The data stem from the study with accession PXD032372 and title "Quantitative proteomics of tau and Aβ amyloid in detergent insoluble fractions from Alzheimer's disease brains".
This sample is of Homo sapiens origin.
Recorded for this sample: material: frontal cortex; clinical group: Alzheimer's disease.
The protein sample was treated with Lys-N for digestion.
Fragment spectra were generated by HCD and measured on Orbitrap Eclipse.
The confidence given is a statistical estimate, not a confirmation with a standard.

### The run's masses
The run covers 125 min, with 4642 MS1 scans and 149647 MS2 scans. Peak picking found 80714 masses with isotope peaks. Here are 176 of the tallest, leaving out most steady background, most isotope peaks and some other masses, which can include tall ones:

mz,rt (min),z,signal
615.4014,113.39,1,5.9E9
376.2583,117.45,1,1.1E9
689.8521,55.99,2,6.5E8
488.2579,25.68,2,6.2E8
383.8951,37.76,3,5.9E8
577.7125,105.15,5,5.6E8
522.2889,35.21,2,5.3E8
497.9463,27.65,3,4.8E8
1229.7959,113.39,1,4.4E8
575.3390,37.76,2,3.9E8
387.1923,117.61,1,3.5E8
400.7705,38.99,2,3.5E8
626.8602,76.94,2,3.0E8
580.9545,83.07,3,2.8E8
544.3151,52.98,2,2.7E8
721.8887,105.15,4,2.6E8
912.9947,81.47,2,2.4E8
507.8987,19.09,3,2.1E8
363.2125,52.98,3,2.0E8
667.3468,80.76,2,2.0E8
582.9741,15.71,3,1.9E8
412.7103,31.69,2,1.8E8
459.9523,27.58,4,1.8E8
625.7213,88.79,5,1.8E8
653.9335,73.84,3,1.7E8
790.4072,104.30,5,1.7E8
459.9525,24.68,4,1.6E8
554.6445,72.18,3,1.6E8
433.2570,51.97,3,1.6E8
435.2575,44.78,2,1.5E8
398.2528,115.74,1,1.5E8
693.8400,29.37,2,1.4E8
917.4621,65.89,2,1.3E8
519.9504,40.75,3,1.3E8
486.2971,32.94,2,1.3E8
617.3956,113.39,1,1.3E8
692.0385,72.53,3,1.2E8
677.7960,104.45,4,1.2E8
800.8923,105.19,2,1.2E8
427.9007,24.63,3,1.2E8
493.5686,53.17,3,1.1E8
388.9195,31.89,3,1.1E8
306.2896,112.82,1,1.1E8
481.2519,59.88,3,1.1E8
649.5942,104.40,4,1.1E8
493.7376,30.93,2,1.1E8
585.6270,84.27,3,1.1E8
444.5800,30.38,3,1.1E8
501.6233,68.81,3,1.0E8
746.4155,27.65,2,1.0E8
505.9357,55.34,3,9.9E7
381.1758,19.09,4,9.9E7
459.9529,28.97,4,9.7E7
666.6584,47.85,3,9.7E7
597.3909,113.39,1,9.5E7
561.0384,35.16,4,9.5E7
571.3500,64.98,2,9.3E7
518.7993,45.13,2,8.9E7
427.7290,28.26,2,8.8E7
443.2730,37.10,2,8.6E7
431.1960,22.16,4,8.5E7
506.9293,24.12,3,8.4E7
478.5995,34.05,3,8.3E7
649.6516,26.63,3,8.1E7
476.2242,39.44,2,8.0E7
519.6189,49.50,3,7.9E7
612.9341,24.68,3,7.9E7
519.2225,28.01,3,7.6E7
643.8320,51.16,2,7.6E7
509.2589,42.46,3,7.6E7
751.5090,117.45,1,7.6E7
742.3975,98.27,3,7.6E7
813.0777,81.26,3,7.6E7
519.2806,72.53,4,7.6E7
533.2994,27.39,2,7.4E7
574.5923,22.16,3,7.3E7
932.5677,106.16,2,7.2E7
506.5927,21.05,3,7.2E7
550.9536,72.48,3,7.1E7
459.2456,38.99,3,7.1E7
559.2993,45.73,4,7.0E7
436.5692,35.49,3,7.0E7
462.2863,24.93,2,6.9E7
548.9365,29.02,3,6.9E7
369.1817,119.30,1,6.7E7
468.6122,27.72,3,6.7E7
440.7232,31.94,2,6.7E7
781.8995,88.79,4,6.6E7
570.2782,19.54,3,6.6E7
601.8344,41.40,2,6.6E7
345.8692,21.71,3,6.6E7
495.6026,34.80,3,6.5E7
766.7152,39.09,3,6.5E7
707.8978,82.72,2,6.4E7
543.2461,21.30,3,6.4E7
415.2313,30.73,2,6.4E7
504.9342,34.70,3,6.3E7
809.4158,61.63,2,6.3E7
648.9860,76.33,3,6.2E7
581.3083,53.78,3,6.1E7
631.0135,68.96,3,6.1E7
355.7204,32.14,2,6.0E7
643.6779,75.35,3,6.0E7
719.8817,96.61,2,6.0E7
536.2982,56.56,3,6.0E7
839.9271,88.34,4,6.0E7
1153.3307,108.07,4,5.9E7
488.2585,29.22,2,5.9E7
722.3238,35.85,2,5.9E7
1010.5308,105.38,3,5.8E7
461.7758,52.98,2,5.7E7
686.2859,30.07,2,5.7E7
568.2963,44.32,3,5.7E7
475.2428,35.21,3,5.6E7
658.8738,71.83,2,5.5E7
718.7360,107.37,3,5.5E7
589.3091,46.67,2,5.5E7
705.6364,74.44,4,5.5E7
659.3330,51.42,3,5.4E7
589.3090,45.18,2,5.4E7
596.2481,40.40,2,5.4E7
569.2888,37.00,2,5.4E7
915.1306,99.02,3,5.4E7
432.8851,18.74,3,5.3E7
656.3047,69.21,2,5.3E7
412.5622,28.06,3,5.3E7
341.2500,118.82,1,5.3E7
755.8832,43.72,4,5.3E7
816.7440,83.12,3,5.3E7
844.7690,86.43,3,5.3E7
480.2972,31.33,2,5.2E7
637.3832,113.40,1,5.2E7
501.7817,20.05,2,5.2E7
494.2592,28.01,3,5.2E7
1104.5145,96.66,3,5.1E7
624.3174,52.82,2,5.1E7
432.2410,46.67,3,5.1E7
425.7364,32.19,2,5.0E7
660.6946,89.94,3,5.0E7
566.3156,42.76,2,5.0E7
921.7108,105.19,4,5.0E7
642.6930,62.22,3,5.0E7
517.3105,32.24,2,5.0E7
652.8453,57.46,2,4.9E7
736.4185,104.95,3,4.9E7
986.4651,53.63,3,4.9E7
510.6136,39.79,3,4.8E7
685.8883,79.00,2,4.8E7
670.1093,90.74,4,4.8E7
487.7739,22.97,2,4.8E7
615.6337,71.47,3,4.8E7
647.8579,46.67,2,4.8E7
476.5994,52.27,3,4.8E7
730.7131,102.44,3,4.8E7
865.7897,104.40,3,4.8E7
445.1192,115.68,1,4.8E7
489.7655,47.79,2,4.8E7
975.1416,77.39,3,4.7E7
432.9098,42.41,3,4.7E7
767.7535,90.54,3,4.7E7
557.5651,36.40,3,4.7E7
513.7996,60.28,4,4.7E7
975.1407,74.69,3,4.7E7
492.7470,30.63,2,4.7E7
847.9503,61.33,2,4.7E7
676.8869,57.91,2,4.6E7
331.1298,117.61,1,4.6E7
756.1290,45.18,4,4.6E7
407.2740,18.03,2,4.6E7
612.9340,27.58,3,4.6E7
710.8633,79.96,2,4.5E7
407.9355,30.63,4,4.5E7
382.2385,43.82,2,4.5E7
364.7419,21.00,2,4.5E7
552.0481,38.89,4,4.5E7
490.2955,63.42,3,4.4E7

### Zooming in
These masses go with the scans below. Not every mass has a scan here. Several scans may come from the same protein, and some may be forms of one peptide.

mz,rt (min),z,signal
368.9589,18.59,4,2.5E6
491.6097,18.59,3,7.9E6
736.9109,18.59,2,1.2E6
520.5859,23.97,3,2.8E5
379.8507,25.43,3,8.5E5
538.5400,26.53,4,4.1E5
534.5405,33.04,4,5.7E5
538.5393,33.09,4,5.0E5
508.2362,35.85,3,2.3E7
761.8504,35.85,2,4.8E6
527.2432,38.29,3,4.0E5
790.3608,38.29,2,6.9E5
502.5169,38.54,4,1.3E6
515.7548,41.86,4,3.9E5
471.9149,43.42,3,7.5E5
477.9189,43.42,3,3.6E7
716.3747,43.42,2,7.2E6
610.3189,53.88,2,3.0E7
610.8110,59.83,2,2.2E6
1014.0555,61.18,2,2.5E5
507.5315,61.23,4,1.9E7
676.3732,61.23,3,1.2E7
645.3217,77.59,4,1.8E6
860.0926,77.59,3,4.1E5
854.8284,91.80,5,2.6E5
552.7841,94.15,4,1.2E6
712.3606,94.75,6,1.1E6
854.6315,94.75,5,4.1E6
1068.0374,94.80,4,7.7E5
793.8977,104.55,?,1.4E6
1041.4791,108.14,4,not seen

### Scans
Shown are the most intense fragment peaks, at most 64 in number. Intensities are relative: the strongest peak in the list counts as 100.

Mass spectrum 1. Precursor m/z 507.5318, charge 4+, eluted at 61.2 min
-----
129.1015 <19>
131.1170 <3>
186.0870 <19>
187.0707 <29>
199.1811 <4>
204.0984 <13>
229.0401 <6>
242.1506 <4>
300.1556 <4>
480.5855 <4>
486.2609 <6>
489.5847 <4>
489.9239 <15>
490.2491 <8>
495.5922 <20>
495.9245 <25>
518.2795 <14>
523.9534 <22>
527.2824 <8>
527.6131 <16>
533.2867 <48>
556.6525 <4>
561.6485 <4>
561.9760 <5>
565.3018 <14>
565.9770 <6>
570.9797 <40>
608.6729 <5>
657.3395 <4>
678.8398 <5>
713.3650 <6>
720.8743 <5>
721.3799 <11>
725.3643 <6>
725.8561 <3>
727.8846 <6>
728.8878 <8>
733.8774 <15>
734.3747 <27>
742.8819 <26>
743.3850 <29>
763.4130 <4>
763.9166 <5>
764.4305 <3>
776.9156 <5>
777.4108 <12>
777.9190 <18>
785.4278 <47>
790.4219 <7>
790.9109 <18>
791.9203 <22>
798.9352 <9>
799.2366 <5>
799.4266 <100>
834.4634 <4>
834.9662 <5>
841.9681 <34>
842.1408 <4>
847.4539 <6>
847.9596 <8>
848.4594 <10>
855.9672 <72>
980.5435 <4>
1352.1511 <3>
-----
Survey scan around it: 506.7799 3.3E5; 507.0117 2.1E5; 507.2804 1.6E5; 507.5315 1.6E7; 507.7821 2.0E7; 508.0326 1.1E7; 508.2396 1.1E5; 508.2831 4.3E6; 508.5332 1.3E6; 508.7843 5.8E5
Assigned peaks: 186.0870 y2-H2O+, 187.0707 y2-NH3+, 204.0984 y2+, 242.1506 LQ internal, 300.1556 y3-NH3+, 495.5922 b13+++, 495.9245 b13+++ iso1, 533.2867 b14+++, 570.9797 b15+++, 608.6729 b16+++, 733.8774 b13-H2O++, 734.3747 b13-NH3++, 742.8819 b13++, 743.3850 b13++ iso1, 763.9166 y13-H2O++, 790.4219 b14-H2O++, 790.9109 b14-NH3++, 799.4266 b14++, 847.4539 b15-NH3++, 847.9596 b15-NH3++ iso1, 848.4594 b15-NH3++ iso2, 855.9672 b15++, 980.5435 b9+
Match: KGAPERILDRC[+57.0215]STILLQG
How sure: 90%

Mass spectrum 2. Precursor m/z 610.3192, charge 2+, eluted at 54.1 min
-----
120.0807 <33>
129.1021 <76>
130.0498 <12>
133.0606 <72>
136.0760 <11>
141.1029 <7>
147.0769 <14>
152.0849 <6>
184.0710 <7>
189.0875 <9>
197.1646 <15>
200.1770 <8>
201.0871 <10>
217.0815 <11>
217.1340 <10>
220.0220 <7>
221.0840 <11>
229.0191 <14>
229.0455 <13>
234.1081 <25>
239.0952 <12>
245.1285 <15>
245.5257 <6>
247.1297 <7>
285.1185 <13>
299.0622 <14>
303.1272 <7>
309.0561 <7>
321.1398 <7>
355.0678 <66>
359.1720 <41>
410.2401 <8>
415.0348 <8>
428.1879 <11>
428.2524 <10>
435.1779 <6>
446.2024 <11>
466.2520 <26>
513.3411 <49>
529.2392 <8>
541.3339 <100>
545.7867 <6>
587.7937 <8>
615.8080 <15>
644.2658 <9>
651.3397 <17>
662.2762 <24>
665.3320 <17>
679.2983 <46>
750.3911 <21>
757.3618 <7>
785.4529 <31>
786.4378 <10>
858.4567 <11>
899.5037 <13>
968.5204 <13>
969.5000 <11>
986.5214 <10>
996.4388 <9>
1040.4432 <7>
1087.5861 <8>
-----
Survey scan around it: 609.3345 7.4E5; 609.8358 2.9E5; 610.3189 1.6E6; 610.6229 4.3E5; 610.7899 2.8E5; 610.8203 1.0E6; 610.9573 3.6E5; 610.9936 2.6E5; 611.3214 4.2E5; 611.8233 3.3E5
Assigned peaks: 120.0807 imm(F), 133.0606 y1+, 189.0875 ST internal, 200.1770 a2+, 201.0871 AE internal, 217.0815 y2-NH3+, 217.1340 PF-CO internal, 234.1081 y2+, 245.1285 PF internal, 303.1272 y3-H2O+, 321.1398 y3+, 359.1720 PFN internal, 410.2401 b4-H2O+, 428.2524 b4+, 435.1779 y4+, 446.2024 PFNS internal, 513.3411 a5+, 541.3339 b5+, 662.2762 y6-NH3+, 679.2983 y6+, 785.4529 b7+, 899.5037 b8+, 968.5204 b9-H2O+, 969.5000 b9-NH3+, 986.5214 b9+, 1087.5861 b10+
Match: KVAEIPFNSTN
How sure: 99%

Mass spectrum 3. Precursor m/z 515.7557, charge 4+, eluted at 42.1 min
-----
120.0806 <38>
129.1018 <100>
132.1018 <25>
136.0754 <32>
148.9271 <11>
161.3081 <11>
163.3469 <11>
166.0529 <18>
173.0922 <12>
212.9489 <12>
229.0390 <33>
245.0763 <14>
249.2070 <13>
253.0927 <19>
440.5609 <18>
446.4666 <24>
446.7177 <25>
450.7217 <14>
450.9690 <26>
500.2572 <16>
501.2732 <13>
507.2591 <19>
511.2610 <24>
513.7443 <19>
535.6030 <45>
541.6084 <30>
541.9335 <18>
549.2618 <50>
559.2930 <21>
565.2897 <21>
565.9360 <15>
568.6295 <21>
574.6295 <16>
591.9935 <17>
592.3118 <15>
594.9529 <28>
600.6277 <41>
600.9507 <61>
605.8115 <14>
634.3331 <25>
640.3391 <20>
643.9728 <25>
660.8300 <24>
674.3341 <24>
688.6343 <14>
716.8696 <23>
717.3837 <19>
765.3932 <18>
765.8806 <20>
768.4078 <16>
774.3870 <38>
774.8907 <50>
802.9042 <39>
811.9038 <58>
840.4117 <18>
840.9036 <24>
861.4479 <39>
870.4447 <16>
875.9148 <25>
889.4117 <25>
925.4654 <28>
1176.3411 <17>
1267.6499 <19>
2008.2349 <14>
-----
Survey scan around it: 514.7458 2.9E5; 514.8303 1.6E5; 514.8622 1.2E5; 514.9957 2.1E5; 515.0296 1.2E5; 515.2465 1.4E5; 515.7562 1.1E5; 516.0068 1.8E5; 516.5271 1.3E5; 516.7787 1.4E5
Assigned peaks: 132.1018 y1+, 501.2732 b4+, 511.2610 prec-H2O++++, 513.7443 b8++, 549.2618 b9++, 600.6277 b15+++, 605.8115 b10++, 674.3341 b11++, 765.3932 b13-H2O++, 765.8806 b13-NH3++, 774.3870 b6+, 889.4117 b7+
Match: KRTDLC[+57.0215]DHALHISHDEL
How sure: 99%

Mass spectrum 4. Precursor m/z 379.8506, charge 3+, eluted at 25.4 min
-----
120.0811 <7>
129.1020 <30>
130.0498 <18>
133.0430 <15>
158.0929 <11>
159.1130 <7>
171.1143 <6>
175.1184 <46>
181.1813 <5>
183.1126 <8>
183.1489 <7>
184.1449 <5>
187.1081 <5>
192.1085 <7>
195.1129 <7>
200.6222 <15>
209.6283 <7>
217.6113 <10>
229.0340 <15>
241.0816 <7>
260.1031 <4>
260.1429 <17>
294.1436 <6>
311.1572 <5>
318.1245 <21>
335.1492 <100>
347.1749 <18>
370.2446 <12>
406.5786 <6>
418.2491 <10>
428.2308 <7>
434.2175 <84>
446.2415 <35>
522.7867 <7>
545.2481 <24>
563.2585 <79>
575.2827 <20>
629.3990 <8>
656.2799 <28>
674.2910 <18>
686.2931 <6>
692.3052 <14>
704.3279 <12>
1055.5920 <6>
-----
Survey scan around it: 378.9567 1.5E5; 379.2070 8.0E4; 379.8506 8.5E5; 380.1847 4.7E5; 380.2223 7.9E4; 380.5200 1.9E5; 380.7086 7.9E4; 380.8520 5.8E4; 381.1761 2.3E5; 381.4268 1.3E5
Assigned peaks: 133.0430 imm(C(cam)), 158.0929 y1-NH3+, 159.1130 SV-CO internal, 175.1184 y1+, 187.1081 SV internal, 217.6113 y3++, 260.1429 b2+, 318.1245 y2-NH3+, 335.1492 y2+, 347.1749 b3+, 418.2491 a4+, 428.2308 b4-H2O+, 434.2175 y3+, 446.2415 b4+, 545.2481 y4-H2O+, 563.2585 y4+, 575.2827 b5+, 674.2910 y5-H2O+, 692.3052 y5+, 704.3279 b6+
Match: KMSVEEVC[+57.0215]R
How sure: 99%

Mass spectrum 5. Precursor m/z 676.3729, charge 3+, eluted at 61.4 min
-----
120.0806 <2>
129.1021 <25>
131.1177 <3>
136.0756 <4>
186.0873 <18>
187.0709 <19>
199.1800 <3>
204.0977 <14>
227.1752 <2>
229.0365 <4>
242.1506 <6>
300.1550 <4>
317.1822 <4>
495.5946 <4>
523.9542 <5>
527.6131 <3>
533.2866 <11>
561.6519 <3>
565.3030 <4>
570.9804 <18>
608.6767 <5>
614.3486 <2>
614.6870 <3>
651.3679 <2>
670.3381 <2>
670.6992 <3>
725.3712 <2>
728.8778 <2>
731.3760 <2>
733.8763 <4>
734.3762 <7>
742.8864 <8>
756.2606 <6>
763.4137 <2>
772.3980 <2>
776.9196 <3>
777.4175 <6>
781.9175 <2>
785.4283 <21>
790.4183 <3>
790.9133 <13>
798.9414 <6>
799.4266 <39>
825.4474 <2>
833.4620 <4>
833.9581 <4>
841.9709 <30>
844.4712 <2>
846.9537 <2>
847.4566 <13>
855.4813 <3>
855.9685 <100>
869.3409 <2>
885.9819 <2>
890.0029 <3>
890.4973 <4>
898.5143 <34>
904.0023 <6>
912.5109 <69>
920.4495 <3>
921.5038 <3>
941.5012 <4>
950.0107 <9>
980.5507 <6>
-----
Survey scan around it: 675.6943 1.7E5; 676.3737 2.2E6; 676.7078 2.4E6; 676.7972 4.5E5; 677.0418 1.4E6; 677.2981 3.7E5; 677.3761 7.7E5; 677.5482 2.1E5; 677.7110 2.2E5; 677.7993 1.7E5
The same neutral mass as scan 1, at another charge and at about the same time. The peaks in common include scan 1's b9+, b13++, b14++, b15++ and y2+.
Assigned peaks: 120.0806 b3-H2O++, 186.0873 y2-H2O+, 187.0709 y2-NH3+, 199.1800 IL-CO internal, 204.0977 y2+, 227.1752 IL internal, 242.1506 LQ internal, 300.1550 y3-NH3+, 317.1822 y3+, 670.6992 prec-NH3+++, 733.8763 b13-H2O++, 734.3762 b13-NH3++, 742.8864 b13++, 790.4183 b14-H2O++, 790.9133 b14-NH3++, 799.4266 b14++, 847.4566 b15-NH3++, 855.9685 b15++, 885.9819 y15++, 904.0023 b16-NH3++, 912.5109 b16++, 921.5038 y16++, 941.5012 y17-NH3++, 950.0107 y17++, 980.5507 b9+
Match: KGAPERILDRC[+57.0215]STILLQG
How sure: 90%

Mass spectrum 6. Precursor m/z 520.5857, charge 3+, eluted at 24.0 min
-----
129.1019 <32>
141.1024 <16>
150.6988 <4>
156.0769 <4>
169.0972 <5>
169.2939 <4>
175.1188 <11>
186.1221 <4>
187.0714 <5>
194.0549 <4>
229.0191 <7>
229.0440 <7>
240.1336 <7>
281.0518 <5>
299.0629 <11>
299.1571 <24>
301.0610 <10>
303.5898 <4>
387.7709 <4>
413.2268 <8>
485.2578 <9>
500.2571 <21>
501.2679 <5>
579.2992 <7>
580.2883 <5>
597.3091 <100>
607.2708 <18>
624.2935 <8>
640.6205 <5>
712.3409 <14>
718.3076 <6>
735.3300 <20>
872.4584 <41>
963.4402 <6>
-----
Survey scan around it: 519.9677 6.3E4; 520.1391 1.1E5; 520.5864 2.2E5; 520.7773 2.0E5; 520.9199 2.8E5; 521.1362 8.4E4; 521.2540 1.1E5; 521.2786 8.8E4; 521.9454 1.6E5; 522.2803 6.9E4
Assigned peaks: 175.1188 y1+, 187.0714 GE internal, 240.1336 b2-H2O+, 299.1571 y5++, 413.2268 y3+, 500.2571 y4+, 579.2992 y5-H2O+, 580.2883 y5-NH3+, 597.3091 y5+, 607.2708 b5+, 712.3409 y6+, 718.3076 b6-NH3+, 735.3300 b6+, 963.4402 b8+
Match: KEYGEQIDPSTHR
How sure: 99%

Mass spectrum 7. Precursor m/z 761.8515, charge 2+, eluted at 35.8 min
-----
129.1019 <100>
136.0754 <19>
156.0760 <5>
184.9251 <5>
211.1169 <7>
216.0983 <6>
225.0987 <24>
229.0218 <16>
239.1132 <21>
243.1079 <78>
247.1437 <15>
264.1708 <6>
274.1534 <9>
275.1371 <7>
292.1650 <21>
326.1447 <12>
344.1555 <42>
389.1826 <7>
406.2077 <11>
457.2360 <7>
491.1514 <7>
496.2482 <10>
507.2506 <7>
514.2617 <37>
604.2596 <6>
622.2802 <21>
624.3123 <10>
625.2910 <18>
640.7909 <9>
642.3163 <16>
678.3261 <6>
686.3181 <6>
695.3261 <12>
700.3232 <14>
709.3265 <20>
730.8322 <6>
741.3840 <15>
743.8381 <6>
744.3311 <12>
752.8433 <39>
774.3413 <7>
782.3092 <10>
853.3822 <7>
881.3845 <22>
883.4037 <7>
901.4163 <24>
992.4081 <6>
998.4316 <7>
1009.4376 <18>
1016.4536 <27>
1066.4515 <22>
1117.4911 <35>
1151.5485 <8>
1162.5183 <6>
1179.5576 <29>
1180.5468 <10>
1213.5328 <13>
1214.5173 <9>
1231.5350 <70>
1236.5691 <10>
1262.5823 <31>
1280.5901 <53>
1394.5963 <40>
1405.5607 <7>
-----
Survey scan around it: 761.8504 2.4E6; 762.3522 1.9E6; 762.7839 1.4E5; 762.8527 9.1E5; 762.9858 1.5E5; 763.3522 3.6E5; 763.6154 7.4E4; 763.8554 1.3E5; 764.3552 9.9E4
Assigned peaks: 136.0754 imm(Y), 211.1169 TH-CO internal, 216.0983 NT internal, 225.0987 y2-H2O+, 239.1132 TH internal, 243.1079 y2+, 264.1708 a2+, 274.1534 b2-H2O+, 275.1371 b2-NH3+, 292.1650 b2+, 326.1447 y3-H2O+, 344.1555 y3+, 389.1826 b3-NH3+, 406.2077 b3+, 457.2360 y4+, 491.1514 NTDC[+57.0215] internal, 496.2482 y5-H2O+, 507.2506 b4+, 514.2617 y5+, 622.2802 b5+, 624.3123 y6-H2O+, 625.2910 y6-NH3+, 640.7909 b11++, 642.3163 y6+, 700.3232 b12-H2O++, 709.3265 b12++, 741.3840 y7+, 752.8433 prec-H2O++, 782.3092 b6+, 853.3822 a7+, 881.3845 b7+, 883.4037 y8-H2O+, 901.4163 y8+, 992.4081 b8-NH3+, 998.4316 y9-H2O+, 1009.4376 b8+, 1016.4536 y9+, 1066.4515 b9+, 1117.4911 y10+, 1162.5183 b10-NH3+, 1213.5328 y11-H2O+, 1214.5173 y11-NH3+, 1231.5350 y11+, 1262.5823 b11-H2O+, 1280.5901 b11+, 1394.5963 y12+
Match: KYNTDC[+57.0215]VQGLTHS
How sure: 99%

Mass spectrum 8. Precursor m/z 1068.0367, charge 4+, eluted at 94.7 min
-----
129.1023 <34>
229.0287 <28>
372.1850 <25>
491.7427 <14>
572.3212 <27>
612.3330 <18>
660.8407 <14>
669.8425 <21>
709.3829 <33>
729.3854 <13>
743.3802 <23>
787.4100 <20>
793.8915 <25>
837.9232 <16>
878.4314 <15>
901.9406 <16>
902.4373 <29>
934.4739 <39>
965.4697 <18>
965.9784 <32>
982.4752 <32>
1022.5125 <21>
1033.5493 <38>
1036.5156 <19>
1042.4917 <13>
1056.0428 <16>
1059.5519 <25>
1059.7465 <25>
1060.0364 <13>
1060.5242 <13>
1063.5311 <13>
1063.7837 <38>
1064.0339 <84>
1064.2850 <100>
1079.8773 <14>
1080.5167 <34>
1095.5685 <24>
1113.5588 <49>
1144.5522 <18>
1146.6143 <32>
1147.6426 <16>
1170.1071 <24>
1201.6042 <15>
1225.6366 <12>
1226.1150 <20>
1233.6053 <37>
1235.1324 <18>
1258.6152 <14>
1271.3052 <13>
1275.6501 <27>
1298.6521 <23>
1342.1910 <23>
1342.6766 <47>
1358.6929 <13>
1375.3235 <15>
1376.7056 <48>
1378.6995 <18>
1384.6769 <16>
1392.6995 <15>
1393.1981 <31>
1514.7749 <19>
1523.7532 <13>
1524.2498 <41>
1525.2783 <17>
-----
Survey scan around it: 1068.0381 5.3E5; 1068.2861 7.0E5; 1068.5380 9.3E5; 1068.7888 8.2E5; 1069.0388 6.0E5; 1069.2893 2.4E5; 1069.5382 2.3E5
Assigned peaks: 372.1850 y3+, 491.7427 b9++, 572.3212 b5+, 612.3330 b11++, 660.8407 b12-H2O++, 669.8425 b12++, 709.3829 b6+, 743.3802 b13++, 787.4100 y7+, 793.8915 b14++, 878.4314 y15++, 901.9406 b16++, 902.4373 b16++ iso1, 934.4739 y8+, 965.4697 b9-NH3+, 965.9784 b17++, 982.4752 b9+, 1022.5125 b18++, 1033.5493 y9+, 1056.0428 y18++, 1063.5311 prec-H2O++++, 1063.7837 prec-NH3++++, 1064.0339 prec-NH3++++ iso1, 1064.2850 prec-NH3++++ iso2, 1095.5685 b10+, 1113.5588 y19++, 1144.5522 b20++, 1146.6143 y10+, 1170.1071 y20++, 1225.6366 y21-NH3++, 1275.6501 y11+, 1298.6521 y22++, 1342.1910 y23++, 1358.6929 y12-H2O+, 1376.7056 y12+, 1378.6995 b24++, 1392.6995 y24++, 1393.1981 y24++ iso1, 1523.7532 y26++, 1524.2498 y26++ iso1
Match: KAC[+57.0215]VIHGTDLKDFTSEQIDEILQNHTEIVFARTSPQQ
How sure: 99%

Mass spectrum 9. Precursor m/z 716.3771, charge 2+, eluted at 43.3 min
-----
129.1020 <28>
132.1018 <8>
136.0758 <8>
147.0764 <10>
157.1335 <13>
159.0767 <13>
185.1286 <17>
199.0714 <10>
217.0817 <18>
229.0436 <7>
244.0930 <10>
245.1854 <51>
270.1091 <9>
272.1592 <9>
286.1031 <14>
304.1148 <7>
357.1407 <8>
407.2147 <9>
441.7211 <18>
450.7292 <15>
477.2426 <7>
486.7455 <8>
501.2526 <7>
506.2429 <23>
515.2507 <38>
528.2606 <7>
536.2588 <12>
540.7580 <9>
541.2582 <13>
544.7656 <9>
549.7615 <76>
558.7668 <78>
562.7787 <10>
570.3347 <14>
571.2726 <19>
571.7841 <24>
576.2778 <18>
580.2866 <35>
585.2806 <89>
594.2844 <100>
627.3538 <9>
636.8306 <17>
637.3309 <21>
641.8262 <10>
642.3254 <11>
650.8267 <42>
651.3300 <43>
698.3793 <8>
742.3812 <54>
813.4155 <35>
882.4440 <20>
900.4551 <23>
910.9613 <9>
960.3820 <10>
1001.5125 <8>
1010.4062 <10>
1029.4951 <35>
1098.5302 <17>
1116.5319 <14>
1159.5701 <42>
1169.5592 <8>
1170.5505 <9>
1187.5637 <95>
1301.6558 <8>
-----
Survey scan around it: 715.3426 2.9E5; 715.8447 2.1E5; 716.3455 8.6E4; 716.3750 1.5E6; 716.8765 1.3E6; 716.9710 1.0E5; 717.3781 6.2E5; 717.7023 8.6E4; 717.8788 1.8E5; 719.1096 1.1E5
Assigned peaks: 132.1018 y1+, 157.1335 AL-CO internal, 159.0767 AS internal, 185.1286 AL internal, 199.0714 SE-H2O internal, 217.0817 SE internal, 244.0930 AGD internal, 245.1854 y2+, 272.1592 SAL internal, 286.1031 SES-H2O internal, 304.1148 SES internal, 407.2147 b8++, 441.7211 b9-H2O++, 450.7292 b9++, 506.2429 b10-H2O++, 515.2507 b10++, 549.7615 b11-H2O++, 558.7668 b11++, 570.3347 b5+, 585.2806 b12-H2O++, 594.2844 b12++, 627.3538 b6+, 641.8262 b13-H2O++, 642.3254 b13-H2O++ iso1, 650.8267 b13++, 651.3300 b13++ iso1, 742.3812 b7+, 813.4155 b8+, 882.4440 b9-H2O+, 900.4551 b9+, 1029.4951 b10+, 1116.5319 b11+, 1159.5701 a12+, 1169.5592 b12-H2O+, 1187.5637 b12+
Match: KRDVAGDASESALL
How sure: 99%

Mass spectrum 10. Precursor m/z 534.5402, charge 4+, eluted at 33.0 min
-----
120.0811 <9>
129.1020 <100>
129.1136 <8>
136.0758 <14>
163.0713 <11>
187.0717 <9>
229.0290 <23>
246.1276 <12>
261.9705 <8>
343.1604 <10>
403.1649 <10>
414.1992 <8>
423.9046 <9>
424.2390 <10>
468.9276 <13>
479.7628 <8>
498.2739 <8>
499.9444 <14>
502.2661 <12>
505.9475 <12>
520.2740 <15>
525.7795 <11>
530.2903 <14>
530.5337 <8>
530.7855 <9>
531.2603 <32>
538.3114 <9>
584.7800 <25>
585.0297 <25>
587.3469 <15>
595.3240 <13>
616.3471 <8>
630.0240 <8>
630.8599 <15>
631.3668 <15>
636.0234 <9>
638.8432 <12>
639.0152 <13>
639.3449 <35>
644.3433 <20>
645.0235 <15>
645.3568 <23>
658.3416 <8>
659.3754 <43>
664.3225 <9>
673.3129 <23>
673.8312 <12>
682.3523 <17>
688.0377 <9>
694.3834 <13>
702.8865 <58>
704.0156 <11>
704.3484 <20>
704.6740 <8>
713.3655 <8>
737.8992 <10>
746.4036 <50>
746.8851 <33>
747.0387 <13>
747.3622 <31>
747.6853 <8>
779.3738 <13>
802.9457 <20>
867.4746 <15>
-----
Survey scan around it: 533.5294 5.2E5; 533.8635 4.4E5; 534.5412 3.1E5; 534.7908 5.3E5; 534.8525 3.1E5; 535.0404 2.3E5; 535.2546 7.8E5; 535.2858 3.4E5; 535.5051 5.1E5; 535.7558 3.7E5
Assigned peaks: 129.1020 y1-H2O+, 129.1136 imm(R), 403.1649 C[+57.0215]IE internal, 468.9276 y12+++, 530.2903 prec-NH3++++, 531.2603 b4+, 587.3469 y9++, 595.3240 b11++, 616.3471 y16+++, 630.8599 y10++, 631.3668 y10++ iso1, 644.3433 b5+, 659.3754 y11++, 694.3834 y12-NH3++, 702.8865 y12++, 713.3655 b6-H2O+, 737.8992 y13-NH3++, 746.4036 y13++, 802.9457 y14++, 867.4746 y15++
Match: KC[+57.0215]IELSSGSVKLMRERNK
How sure: 99%

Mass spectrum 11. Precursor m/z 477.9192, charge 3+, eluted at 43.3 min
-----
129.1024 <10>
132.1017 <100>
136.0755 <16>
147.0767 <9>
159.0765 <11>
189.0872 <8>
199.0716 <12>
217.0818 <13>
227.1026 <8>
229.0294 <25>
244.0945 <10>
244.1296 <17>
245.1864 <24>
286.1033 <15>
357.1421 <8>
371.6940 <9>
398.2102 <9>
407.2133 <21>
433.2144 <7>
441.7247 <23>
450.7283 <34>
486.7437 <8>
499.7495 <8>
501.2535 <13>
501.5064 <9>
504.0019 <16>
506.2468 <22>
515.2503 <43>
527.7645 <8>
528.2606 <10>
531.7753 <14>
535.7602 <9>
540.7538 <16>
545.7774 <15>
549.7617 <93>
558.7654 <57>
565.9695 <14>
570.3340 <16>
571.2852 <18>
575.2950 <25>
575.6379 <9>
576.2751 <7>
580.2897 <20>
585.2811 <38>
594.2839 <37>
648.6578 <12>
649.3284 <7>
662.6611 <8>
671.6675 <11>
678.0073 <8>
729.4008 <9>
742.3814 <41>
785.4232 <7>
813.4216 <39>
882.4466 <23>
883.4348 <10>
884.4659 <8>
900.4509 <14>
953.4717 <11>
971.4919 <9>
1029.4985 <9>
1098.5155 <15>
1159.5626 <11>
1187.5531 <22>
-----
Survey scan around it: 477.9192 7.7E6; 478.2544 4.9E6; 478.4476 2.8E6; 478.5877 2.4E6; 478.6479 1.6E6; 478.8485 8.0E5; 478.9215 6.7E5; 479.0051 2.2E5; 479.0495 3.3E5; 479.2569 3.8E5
The same neutral mass as scan 9, in a different charge state and at about the same time. Shared peaks include scan 9's b9++, b10+, b10++, b11++, b12+, b12++, y1+ and y2+.
Assigned peaks: 132.1017 y1+, 159.0765 AS internal, 189.0872 SE-CO internal, 199.0716 SE-H2O internal, 217.0818 SE internal, 244.0945 AGD internal, 245.1864 y2+, 371.6940 b7++, 398.2102 b8-H2O++, 407.2133 b8++, 441.7247 b9-H2O++, 450.7283 b9++, 506.2468 b10-H2O++, 515.2503 b10++, 549.7617 b11-H2O++, 558.7654 b11++, 570.3340 b5+, 585.2811 b12-H2O++, 594.2839 b12++, 742.3814 b7+, 785.4232 a8+, 813.4216 b8+, 882.4466 b9-H2O+, 900.4509 b9+, 1029.4985 b10+, 1098.5155 b11-H2O+, 1159.5626 a12+, 1187.5531 b12+
Match: KRDVAGDASESALL
How sure: 99%

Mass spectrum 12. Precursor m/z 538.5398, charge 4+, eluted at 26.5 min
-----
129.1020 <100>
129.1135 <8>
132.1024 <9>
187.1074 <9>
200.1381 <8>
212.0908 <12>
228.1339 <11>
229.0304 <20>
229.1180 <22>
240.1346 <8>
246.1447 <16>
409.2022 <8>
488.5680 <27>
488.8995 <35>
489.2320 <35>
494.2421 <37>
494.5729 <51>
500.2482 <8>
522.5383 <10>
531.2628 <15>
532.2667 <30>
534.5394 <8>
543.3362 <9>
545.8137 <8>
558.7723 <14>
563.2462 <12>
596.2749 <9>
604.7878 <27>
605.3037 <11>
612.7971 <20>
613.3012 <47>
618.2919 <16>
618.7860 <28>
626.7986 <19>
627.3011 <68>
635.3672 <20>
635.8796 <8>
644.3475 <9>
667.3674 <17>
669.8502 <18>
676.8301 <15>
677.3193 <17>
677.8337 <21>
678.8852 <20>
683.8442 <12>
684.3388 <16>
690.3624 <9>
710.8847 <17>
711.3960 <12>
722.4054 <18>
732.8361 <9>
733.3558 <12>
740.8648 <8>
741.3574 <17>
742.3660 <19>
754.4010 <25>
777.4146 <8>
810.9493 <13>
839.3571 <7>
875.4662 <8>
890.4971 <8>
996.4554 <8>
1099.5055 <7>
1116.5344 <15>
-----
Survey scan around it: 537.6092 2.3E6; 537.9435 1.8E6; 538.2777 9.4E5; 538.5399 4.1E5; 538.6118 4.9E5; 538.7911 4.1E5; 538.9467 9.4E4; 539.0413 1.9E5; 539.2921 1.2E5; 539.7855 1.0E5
Compared with scan 10, this peptide measures about 16.00 Da heavier. Shared peaks include scan 10's b4+ and b5+. Moved by the same mass, divided by the ion's charge: that scan's y11++ to 667.3674, y12++ to 710.8847, y13++ to 754.4010, y14++ to 810.9493, y15++ to 875.4662.
Assigned peaks: 129.1020 y1-H2O+, 129.1135 imm(R), 522.5383 prec-CH4SO++++, 531.2628 b4+, 545.8137 y8++, 644.3475 b5+, 667.3674 y11++, 678.8852 y12-CH4SO++, 710.8847 y12++, 722.4054 y13-CH4SO++, 754.4010 y13++, 810.9493 y14++, 875.4662 y15++
Match: KC[+57.0215]IELSSGSVKLM[+15.9949]RERNK
How sure: 90%

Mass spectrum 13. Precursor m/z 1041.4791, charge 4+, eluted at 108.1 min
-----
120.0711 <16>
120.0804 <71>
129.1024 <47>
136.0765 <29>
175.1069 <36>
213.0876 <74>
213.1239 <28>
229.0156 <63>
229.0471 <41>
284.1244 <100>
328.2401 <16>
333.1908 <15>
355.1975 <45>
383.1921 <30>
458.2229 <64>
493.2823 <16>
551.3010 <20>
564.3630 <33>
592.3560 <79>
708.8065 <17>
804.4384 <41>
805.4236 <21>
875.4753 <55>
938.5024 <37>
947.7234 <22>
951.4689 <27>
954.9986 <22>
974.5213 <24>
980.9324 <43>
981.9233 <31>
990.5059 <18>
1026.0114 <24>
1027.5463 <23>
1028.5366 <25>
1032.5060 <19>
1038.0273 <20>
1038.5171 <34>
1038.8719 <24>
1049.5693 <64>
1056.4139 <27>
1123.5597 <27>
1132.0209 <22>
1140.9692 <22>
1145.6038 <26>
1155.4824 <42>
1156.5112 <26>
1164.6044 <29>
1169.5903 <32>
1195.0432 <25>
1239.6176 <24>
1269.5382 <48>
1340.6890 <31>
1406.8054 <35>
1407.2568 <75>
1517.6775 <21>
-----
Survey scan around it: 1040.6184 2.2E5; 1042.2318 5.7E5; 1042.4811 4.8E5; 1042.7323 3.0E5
Assigned peaks: 120.0804 imm(F), 175.1069 y2+, 284.1244 PDA internal, 333.1908 b3+, 383.1921 AVPD internal, 458.2229 y5+, 551.3010 b5+, 592.3560 PPRAAV internal, 708.8065 b12++, 980.9324 b17++, 1049.5693 y11+, 1056.4139 b9+, 1155.4824 b10+, 1164.6044 y12+, 1269.5382 b11+
Match: KGFAFDC[+57.0215]DDVNFTTDNLC[+57.0215]FVGLMSMIDPPRAAVPDAVG
How sure: 90%

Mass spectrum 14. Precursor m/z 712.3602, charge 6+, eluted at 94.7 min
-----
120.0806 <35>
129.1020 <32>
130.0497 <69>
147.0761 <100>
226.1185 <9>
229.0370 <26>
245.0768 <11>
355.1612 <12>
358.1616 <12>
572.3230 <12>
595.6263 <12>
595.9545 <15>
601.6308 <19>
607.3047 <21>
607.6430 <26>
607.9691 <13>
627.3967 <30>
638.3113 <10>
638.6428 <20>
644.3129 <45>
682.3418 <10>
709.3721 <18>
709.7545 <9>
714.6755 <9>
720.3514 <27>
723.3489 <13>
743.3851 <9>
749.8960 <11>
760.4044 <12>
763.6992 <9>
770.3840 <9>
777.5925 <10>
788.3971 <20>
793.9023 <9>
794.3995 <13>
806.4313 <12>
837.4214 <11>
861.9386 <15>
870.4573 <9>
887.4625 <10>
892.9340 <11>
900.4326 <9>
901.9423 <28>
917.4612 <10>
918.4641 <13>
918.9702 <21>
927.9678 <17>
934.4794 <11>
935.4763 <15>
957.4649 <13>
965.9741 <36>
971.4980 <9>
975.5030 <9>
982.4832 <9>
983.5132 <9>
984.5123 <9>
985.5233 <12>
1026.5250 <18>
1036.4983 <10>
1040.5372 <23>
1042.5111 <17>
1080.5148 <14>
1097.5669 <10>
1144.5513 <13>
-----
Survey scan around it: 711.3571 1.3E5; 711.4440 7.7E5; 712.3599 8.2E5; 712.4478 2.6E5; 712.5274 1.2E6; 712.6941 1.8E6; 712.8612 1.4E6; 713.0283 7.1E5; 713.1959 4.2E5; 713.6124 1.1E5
Same neutral mass as scan 8, at another charge and at about the same time. Shared peaks include that scan's b6+, b9+, b13++, b14++, b16++, b17++, b20++ and y8+.
Assigned peaks: 120.0806 imm(F), 130.0497 y1-NH3+, 147.0761 y1+, 226.1185 PQ internal, 245.0768 DE internal, 355.1612 y3-NH3+, 358.1616 IDE internal, 572.3230 b5+, 601.6308 b16+++, 644.3129 b17+++, 709.3721 b6+, 720.3514 b19+++, 743.3851 b13++, 770.3840 y7-NH3+, 793.9023 b14++, 794.3995 b14++ iso1, 837.4214 b15++, 892.9340 b16-H2O++, 901.9423 b16++, 917.4612 y8-NH3+, 934.4794 y8+, 957.4649 b17-NH3++, 965.9741 b17++, 982.4832 b9+, 1144.5513 b20++
Match: KAC[+57.0215]VIHGTDLKDFTSEQIDEILQNHTEIVFARTSPQQ
How sure: 90%

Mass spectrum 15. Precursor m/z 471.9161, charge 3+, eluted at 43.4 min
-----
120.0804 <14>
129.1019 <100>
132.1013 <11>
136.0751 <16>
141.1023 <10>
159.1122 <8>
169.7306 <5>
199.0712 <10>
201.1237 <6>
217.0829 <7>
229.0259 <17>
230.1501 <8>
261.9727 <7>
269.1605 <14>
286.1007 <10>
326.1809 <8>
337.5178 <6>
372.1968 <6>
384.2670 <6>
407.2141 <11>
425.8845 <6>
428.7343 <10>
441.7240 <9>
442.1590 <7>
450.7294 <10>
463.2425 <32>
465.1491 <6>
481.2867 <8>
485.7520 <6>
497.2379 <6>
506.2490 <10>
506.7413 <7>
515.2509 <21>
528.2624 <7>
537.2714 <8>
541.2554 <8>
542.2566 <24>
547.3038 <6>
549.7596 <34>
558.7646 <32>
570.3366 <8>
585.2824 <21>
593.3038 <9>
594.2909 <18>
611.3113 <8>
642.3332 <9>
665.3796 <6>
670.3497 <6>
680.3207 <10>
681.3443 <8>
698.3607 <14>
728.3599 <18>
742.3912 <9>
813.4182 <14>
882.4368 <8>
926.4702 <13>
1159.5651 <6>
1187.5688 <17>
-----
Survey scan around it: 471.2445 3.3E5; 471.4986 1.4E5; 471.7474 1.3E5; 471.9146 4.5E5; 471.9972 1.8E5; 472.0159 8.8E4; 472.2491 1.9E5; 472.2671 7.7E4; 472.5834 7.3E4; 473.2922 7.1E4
Assigned peaks: no ion series assigned
Match: no reliable match

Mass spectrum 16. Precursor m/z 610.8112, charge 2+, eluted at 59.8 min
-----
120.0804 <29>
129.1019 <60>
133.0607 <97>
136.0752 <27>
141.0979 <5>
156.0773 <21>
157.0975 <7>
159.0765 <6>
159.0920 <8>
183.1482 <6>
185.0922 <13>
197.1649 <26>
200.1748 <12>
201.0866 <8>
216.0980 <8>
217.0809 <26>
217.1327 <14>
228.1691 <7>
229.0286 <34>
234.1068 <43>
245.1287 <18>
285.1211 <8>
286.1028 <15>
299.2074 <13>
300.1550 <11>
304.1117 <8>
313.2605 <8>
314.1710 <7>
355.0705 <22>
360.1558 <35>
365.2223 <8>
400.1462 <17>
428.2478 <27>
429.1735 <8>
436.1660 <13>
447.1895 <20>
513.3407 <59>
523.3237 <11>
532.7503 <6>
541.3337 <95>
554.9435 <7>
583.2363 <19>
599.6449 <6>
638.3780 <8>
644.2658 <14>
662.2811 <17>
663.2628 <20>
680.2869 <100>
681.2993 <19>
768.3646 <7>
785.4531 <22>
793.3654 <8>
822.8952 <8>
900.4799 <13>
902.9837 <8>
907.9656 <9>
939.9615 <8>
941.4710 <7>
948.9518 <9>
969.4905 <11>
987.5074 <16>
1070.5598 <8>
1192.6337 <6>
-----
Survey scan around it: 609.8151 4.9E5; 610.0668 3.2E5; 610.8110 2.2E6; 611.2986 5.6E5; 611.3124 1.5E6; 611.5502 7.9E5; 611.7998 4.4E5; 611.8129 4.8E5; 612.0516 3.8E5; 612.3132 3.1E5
Against scan 2, this peptide measures about 0.98 Da heavier. The peaks in common include scan 2's b4+, b5+, b7+, y1+ and y2+. Shifted by that mass: scan 2's b8+ to 900.4799, b9+ to 987.5074, y4+ to 436.1660, y6+ to 680.2869.
Assigned peaks: 120.0804 imm(F), 133.0607 y1+, 200.1748 a2+, 201.0866 AE internal, 216.0980 y2-H2O+, 217.0809 y2-NH3+, 217.1327 PF-CO internal, 228.1691 b2+, 234.1068 y2+, 245.1287 PF internal, 299.2074 b3+, 300.1550 VAE internal, 304.1117 y3-NH3+, 314.1710 AEI internal, 360.1558 PFN[+0.9840] internal, 428.2478 b4+, 436.1660 y4+, 447.1895 PFN[+0.9840]S internal, 513.3407 a5+, 523.3237 b5-H2O+, 541.3337 b5+, 583.2363 y5+, 638.3780 b6+, 662.2811 y6-H2O+, 663.2628 y6-NH3+, 680.2869 y6+, 785.4531 b7+, 793.3654 y7+, 900.4799 b8+, 969.4905 b9-H2O+, 987.5074 b9+, 1070.5598 b10-H2O+
Match: KVAEIPFN[+0.9840]STN
How sure: 99%

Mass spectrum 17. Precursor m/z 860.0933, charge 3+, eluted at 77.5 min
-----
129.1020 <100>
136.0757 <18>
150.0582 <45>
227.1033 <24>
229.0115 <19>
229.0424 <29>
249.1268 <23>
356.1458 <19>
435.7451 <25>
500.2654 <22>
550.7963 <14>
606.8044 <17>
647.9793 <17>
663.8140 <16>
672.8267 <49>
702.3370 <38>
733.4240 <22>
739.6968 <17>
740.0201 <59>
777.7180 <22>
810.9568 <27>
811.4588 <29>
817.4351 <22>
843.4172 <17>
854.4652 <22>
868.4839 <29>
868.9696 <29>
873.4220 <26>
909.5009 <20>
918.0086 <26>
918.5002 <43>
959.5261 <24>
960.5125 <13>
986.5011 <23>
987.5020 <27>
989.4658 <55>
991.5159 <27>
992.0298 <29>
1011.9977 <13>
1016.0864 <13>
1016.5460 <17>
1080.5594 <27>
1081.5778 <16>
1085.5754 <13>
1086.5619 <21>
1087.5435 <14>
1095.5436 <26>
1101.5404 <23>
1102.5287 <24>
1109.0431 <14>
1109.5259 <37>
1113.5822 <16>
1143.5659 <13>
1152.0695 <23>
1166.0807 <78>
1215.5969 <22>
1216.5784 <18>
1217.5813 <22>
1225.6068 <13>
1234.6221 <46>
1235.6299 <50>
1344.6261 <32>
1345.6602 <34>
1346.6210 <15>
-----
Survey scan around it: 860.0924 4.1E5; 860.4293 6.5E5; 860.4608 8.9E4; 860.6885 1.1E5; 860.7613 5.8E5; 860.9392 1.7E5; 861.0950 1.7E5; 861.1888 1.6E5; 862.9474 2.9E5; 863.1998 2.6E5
Assigned peaks: 136.0757 imm(Y), 150.0582 y1+, 249.1268 y2+, 435.7451 b7++, 500.2654 b8++, 550.7963 b9++, 606.8044 b10-NH3++, 663.8140 b11-H2O++, 672.8267 b11++, 733.4240 b6+, 1109.0431 b18++, 1216.5784 y20-H2O++, 1217.5813 y10-NH3+, 1234.6221 y10+, 1235.6299 y10+ iso1, 1344.6261 b11+
Match: KYQLSIHETEDPNDNRYLLVM
How sure: 90%

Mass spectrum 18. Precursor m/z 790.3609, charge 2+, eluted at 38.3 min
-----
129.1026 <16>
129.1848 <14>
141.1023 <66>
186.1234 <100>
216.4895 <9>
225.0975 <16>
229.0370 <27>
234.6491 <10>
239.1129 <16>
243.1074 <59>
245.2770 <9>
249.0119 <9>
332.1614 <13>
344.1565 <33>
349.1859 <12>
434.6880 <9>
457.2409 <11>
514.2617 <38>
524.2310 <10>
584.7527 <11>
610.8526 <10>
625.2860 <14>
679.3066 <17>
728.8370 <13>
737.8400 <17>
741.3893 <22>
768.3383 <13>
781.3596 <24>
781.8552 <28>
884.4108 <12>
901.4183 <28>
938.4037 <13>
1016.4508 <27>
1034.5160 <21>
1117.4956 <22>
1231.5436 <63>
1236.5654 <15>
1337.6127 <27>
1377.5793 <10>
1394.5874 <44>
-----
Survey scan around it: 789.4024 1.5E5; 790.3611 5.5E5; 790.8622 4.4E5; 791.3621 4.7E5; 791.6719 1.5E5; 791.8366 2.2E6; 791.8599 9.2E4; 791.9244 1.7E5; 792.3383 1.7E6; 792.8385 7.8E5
Against scan 7, the neutral mass is about 57.02 Da heavier. Shared peaks include scan 7's y4+, y5+, y7+, y8+, y9+, y10+, y11+ and y12+. Shifted by that mass, divided by the ion's charge: that scan's b2+ to 349.1859, b5+ to 679.3066, b7+ to 938.4037, b11+ to 1337.6127, b12++ to 737.8400.
Assigned peaks: 186.1234 b1+, 225.0975 y2-H2O+, 239.1129 TH internal, 243.1074 y2+, 332.1614 b2-NH3+, 344.1565 y3+, 349.1859 b2+, 457.2409 y4+, 514.2617 y5+, 679.3066 b5+, 728.8370 b12-H2O++, 737.8400 b12++, 741.3893 y7+, 781.3596 prec-H2O++, 781.8552 prec-NH3++, 901.4183 y8+, 938.4037 b7+, 1016.4508 y9+, 1117.4956 y10+, 1231.5436 y11+, 1236.5654 b10+, 1337.6127 b11+, 1377.5793 y12-NH3+, 1394.5874 y12+
Match: [+57.0215]-KYNTDC[+57.0215]VQGLTHS
How sure: 85%

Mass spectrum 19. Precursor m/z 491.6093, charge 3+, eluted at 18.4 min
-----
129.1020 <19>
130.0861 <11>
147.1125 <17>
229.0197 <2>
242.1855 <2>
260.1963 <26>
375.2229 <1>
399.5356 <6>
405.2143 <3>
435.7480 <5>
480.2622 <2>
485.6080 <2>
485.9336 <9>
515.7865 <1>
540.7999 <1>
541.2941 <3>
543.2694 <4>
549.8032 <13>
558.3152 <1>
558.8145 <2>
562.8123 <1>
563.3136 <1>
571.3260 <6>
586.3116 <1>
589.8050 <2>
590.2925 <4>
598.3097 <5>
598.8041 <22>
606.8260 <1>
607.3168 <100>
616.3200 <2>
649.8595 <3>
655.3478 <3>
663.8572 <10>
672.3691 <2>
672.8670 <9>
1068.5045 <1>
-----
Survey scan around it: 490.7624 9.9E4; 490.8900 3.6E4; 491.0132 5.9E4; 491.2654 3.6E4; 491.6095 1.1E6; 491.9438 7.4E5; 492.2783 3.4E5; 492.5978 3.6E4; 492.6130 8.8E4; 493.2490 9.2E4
Assigned peaks: 129.1020 y1-H2O+, 130.0861 y1-NH3+, 147.1125 y1+, 242.1855 y2-H2O+, 260.1963 y2+, 375.2229 y3+, 435.7480 b7++, 485.6080 prec-H2O+++, 485.9336 prec-NH3+++, 515.7865 y8++, 540.7999 b9-H2O++, 541.2941 b9-NH3++, 549.8032 b9++, 586.3116 y5-NH3+, 598.3097 b10-H2O++, 598.8041 b10-NH3++, 607.3168 b10++, 655.3478 b11-NH3++, 663.8572 b11++, 672.8670 y11++
Match: KGKERRDLDDLK
How sure: 99%

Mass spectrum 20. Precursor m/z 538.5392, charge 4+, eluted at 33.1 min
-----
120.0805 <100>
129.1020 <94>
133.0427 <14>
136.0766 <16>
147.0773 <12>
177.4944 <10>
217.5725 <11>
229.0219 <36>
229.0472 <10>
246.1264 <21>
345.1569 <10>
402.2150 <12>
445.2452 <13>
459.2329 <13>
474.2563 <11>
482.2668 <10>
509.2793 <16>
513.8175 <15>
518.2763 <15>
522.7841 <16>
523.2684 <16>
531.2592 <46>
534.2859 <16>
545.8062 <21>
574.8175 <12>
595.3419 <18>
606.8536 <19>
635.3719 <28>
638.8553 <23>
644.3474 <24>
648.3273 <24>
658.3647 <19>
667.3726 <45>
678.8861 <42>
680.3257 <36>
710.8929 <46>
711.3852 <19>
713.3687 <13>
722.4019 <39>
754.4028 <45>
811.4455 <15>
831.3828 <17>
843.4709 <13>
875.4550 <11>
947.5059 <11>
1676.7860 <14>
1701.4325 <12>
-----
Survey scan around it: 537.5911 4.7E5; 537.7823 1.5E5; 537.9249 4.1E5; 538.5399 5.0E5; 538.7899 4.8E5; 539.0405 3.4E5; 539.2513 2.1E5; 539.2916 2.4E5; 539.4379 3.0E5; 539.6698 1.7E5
Same precursor as scan 12, but 7 min later. The peaks in common include scan 12's b4+, b5+, y8++, y11++, y12++, y13++ and y15++.
Assigned peaks: 129.1020 y1-H2O+, 133.0427 imm(C(cam)), 402.2150 b3+, 445.2452 y11+++, 474.2563 y12+++, 531.2592 b4+, 534.2859 prec-NH3++++, 545.8062 y8++, 595.3419 y9++, 635.3719 y11-CH4SO++, 638.8553 y10++, 644.3474 b5+, 658.3647 y11-H2O++, 667.3726 y11++, 678.8861 y12-CH4SO++, 710.8929 y12++, 713.3687 b6-H2O+, 722.4019 y13-CH4SO++, 754.4028 y13++, 875.4550 y15++
Match: KC[+57.0215]IELSSGSVKLM[+15.9949]RERNK
How sure: 90%

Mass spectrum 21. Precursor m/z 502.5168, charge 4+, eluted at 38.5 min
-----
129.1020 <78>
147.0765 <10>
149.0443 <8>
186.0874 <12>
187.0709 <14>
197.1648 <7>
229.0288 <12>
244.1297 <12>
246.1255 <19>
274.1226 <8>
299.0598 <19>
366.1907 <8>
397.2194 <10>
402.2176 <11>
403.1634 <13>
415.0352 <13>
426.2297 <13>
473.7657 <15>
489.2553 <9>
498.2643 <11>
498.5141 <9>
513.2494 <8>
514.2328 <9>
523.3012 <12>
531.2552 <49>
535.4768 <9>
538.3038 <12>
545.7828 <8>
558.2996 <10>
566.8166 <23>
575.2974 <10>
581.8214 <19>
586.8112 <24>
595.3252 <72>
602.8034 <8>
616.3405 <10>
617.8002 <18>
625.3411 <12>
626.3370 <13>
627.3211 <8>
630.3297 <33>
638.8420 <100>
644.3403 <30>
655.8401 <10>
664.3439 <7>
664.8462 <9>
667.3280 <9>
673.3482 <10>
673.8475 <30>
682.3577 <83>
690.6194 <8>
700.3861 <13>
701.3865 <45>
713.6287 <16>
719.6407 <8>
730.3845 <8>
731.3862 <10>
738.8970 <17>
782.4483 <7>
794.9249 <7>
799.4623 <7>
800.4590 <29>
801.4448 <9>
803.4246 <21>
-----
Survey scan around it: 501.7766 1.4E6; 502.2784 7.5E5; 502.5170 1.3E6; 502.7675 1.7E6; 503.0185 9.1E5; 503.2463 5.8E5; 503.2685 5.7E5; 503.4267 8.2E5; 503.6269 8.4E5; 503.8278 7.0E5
Relative to scan 10, the neutral mass is about 128.09 Da lighter. Recurring here: scan 10's b4+, b5+ and b11++. Moved by the same mass, divided by the ion's charge: that scan's y9++ to 523.3012 (y8++ here), y10++ to 566.8166 (y9++ here), y12++ to 638.8420 (y11++ here), y12+++ to 426.2297 (y11+++ here), y13++ to 682.3577 (y12++ here).
Assigned peaks: 244.1297 GSV internal, 246.1255 C[+57.0215]I-CO internal, 274.1226 C[+57.0215]I internal, 366.1907 b6++, 397.2194 b11+++, 402.2176 b3+, 403.1634 C[+57.0215]IE internal, 426.2297 y11+++, 473.7657 y7++, 498.2643 prec-NH3++++, 498.5141 prec-NH3++++ iso1, 513.2494 b4-H2O+, 514.2328 b4-NH3+, 523.3012 y8++, 531.2552 b4+, 558.2996 y9-NH3++, 566.8166 y9++, 586.8112 b11-NH3++, 595.3252 b11++, 626.3370 b5-H2O+, 627.3211 b5-NH3+, 630.3297 y11-NH3++, 638.8420 y11++, 644.3403 b5+, 673.3482 y12-H2O++, 673.8475 y12-NH3++, 682.3577 y12++, 730.3845 y13-NH3++, 731.3862 b6+, 738.8970 y13++, 803.4246 y14++
Match: KC[+57.0215]IELSSGSVKLMRERN
How sure: 99%

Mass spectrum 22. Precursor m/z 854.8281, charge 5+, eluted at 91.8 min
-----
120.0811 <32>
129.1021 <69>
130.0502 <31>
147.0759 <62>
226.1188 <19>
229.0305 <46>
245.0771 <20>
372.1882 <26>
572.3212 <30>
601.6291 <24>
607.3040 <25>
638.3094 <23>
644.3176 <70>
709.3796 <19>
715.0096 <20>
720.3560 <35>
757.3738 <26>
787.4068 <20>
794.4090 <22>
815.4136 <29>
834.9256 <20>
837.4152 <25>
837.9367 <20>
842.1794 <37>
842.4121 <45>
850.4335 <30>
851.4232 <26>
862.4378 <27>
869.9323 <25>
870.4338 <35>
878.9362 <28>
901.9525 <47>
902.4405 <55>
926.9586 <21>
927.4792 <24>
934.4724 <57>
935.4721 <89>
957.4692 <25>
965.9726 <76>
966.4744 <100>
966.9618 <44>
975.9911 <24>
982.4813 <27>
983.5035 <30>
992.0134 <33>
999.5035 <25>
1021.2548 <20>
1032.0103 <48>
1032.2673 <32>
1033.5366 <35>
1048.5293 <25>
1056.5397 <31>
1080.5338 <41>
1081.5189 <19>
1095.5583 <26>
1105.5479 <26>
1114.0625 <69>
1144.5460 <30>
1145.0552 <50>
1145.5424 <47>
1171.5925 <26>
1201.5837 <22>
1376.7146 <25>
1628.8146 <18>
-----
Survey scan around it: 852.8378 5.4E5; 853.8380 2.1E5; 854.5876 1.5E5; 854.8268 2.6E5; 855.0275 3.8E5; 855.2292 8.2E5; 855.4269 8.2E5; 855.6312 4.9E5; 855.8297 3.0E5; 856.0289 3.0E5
Compared with scan 8, the neutral mass is about 0.99 Da heavier. Shared peaks include scan 8's b16++, b17++, b20++, y3+, y7+, y8+, y9+ and y12+. Moved by the same mass, divided by the ion's charge: that scan's y15++ to 878.9362, y18++ to 1056.5397, y19++ to 1114.0625.
Assigned peaks: 120.0811 imm(F), 130.0502 y1-NH3+, 147.0759 y1+, 226.1188 PQ internal, 245.0771 DE internal, 372.1882 y3+, 572.3212 b5+, 601.6291 b16+++, 644.3176 b17+++, 709.3796 b6+, 720.3560 b19+++, 787.4068 y7+, 837.4152 b15++, 850.4335 b8-NH3+, 851.4232 prec-NH3^5, 869.9323 y15-H2O++, 870.4338 y15-NH3++, 878.9362 y15++, 901.9525 b16++, 926.9586 y16-NH3++, 934.4724 y8+, 935.4721 y16++, 957.4692 b17-NH3++, 965.9726 b17++, 966.4744 b17++ iso1, 982.4813 b9+, 983.5035 y17-NH3++, 992.0134 y17++, 1033.5366 y9+, 1056.5397 y18++, 1095.5583 b10+, 1105.5479 y19-NH3++, 1114.0625 y19++, 1144.5460 b20++, 1145.0552 b20++ iso1, 1376.7146 y12+, 1628.8146 y14+
Match: KAC[+57.0215]VIHGTDLKDFTSEQIDEILQN[+0.9840]HTEIVFARTSPQQ
How sure: 90%
Next best: KAC[+57.0215]VIHGTDLKDFTSEQIDEILQ[+0.9840]NHTEIVFARTSPQQ, 10%

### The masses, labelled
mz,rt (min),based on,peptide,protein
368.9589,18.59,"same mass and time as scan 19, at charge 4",KGKERRDLDDLK,ATP1A3
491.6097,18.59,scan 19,KGKERRDLDDLK,ATP1A3
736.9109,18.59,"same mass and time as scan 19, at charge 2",KGKERRDLDDLK,ATP1A3
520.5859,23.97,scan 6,KEYGEQIDPSTHR,CNPY2
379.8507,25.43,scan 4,KMSVEEVC[+57.0215]R,ATP1A3
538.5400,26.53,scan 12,KC[+57.0215]IELSSGSVKLM[+15.9949]RERNK,ATP1A3
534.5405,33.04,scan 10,KC[+57.0215]IELSSGSVKLMRERNK,ATP1A3
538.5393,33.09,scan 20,KC[+57.0215]IELSSGSVKLM[+15.9949]RERNK,ATP1A3
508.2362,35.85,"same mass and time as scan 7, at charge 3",KYNTDC[+57.0215]VQGLTHS,ATP1A3
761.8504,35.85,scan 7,KYNTDC[+57.0215]VQGLTHS,ATP1A3
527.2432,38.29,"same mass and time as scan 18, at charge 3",[+57.0215]-KYNTDC[+57.0215]VQGLTHS,ATP1A3
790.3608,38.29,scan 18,[+57.0215]-KYNTDC[+57.0215]VQGLTHS,ATP1A3
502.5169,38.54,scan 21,KC[+57.0215]IELSSGSVKLMRERN,ATP1A3
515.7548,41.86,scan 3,KRTDLC[+57.0215]DHALHISHDEL,CNPY2
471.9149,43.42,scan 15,not assigned,-
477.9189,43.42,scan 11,KRDVAGDASESALL,ATP1A3
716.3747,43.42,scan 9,KRDVAGDASESALL,ATP1A3
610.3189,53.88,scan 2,KVAEIPFNSTN,ATP1A3 (or a close relative)
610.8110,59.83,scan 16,KVAEIPFN[+0.9840]STN,ATP1A3 (or a close relative)
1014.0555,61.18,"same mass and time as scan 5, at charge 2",KGAPERILDRC[+57.0215]STILLQG,ATP1A3
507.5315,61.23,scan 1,KGAPERILDRC[+57.0215]STILLQG,ATP1A3
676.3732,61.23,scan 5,KGAPERILDRC[+57.0215]STILLQG,ATP1A3
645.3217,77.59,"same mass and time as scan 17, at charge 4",KYQLSIHETEDPNDNRYLLVM,ATP1A3
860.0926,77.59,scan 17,KYQLSIHETEDPNDNRYLLVM,ATP1A3
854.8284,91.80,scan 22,KAC[+57.0215]VIHGTDLKDFTSEQIDEILQN[+0.9840]HTEIVFARTSPQQ (site uncertain),ATP1A3
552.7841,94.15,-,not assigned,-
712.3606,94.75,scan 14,KAC[+57.0215]VIHGTDLKDFTSEQIDEILQNHTEIVFARTSPQQ,ATP1A3
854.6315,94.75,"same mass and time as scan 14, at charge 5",KAC[+57.0215]VIHGTDLKDFTSEQIDEILQNHTEIVFARTSPQQ,ATP1A3
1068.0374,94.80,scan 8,KAC[+57.0215]VIHGTDLKDFTSEQIDEILQNHTEIVFARTSPQQ,ATP1A3
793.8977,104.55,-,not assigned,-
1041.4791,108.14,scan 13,KGFAFDC[+57.0215]DDVNFTTDNLC[+57.0215]FVGLMSMIDPPRAAVPDAVG,ATP1A3

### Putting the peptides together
- Scans 1, 2, 4, 5, 7, 8, 9, 10, 11, 12, 13, 14, 16, 17, 18, 19, 20, 21 and 22: 11 peptides of Sodium/potassium-transporting ATPase subunit alpha-3 (ATP1A3, P13637). These scans cover residues 15-26, 35-56, 434-515, 557-594 and 651-687 of its 1013 residues. 1 of the peptides could also come from a close relative.
- Scans 3 and 6: 2 peptides of Protein canopy homolog 2 (CNPY2, Q9Y2B0). These scans cover residues 90-102 and 166-182 of its 182 residues.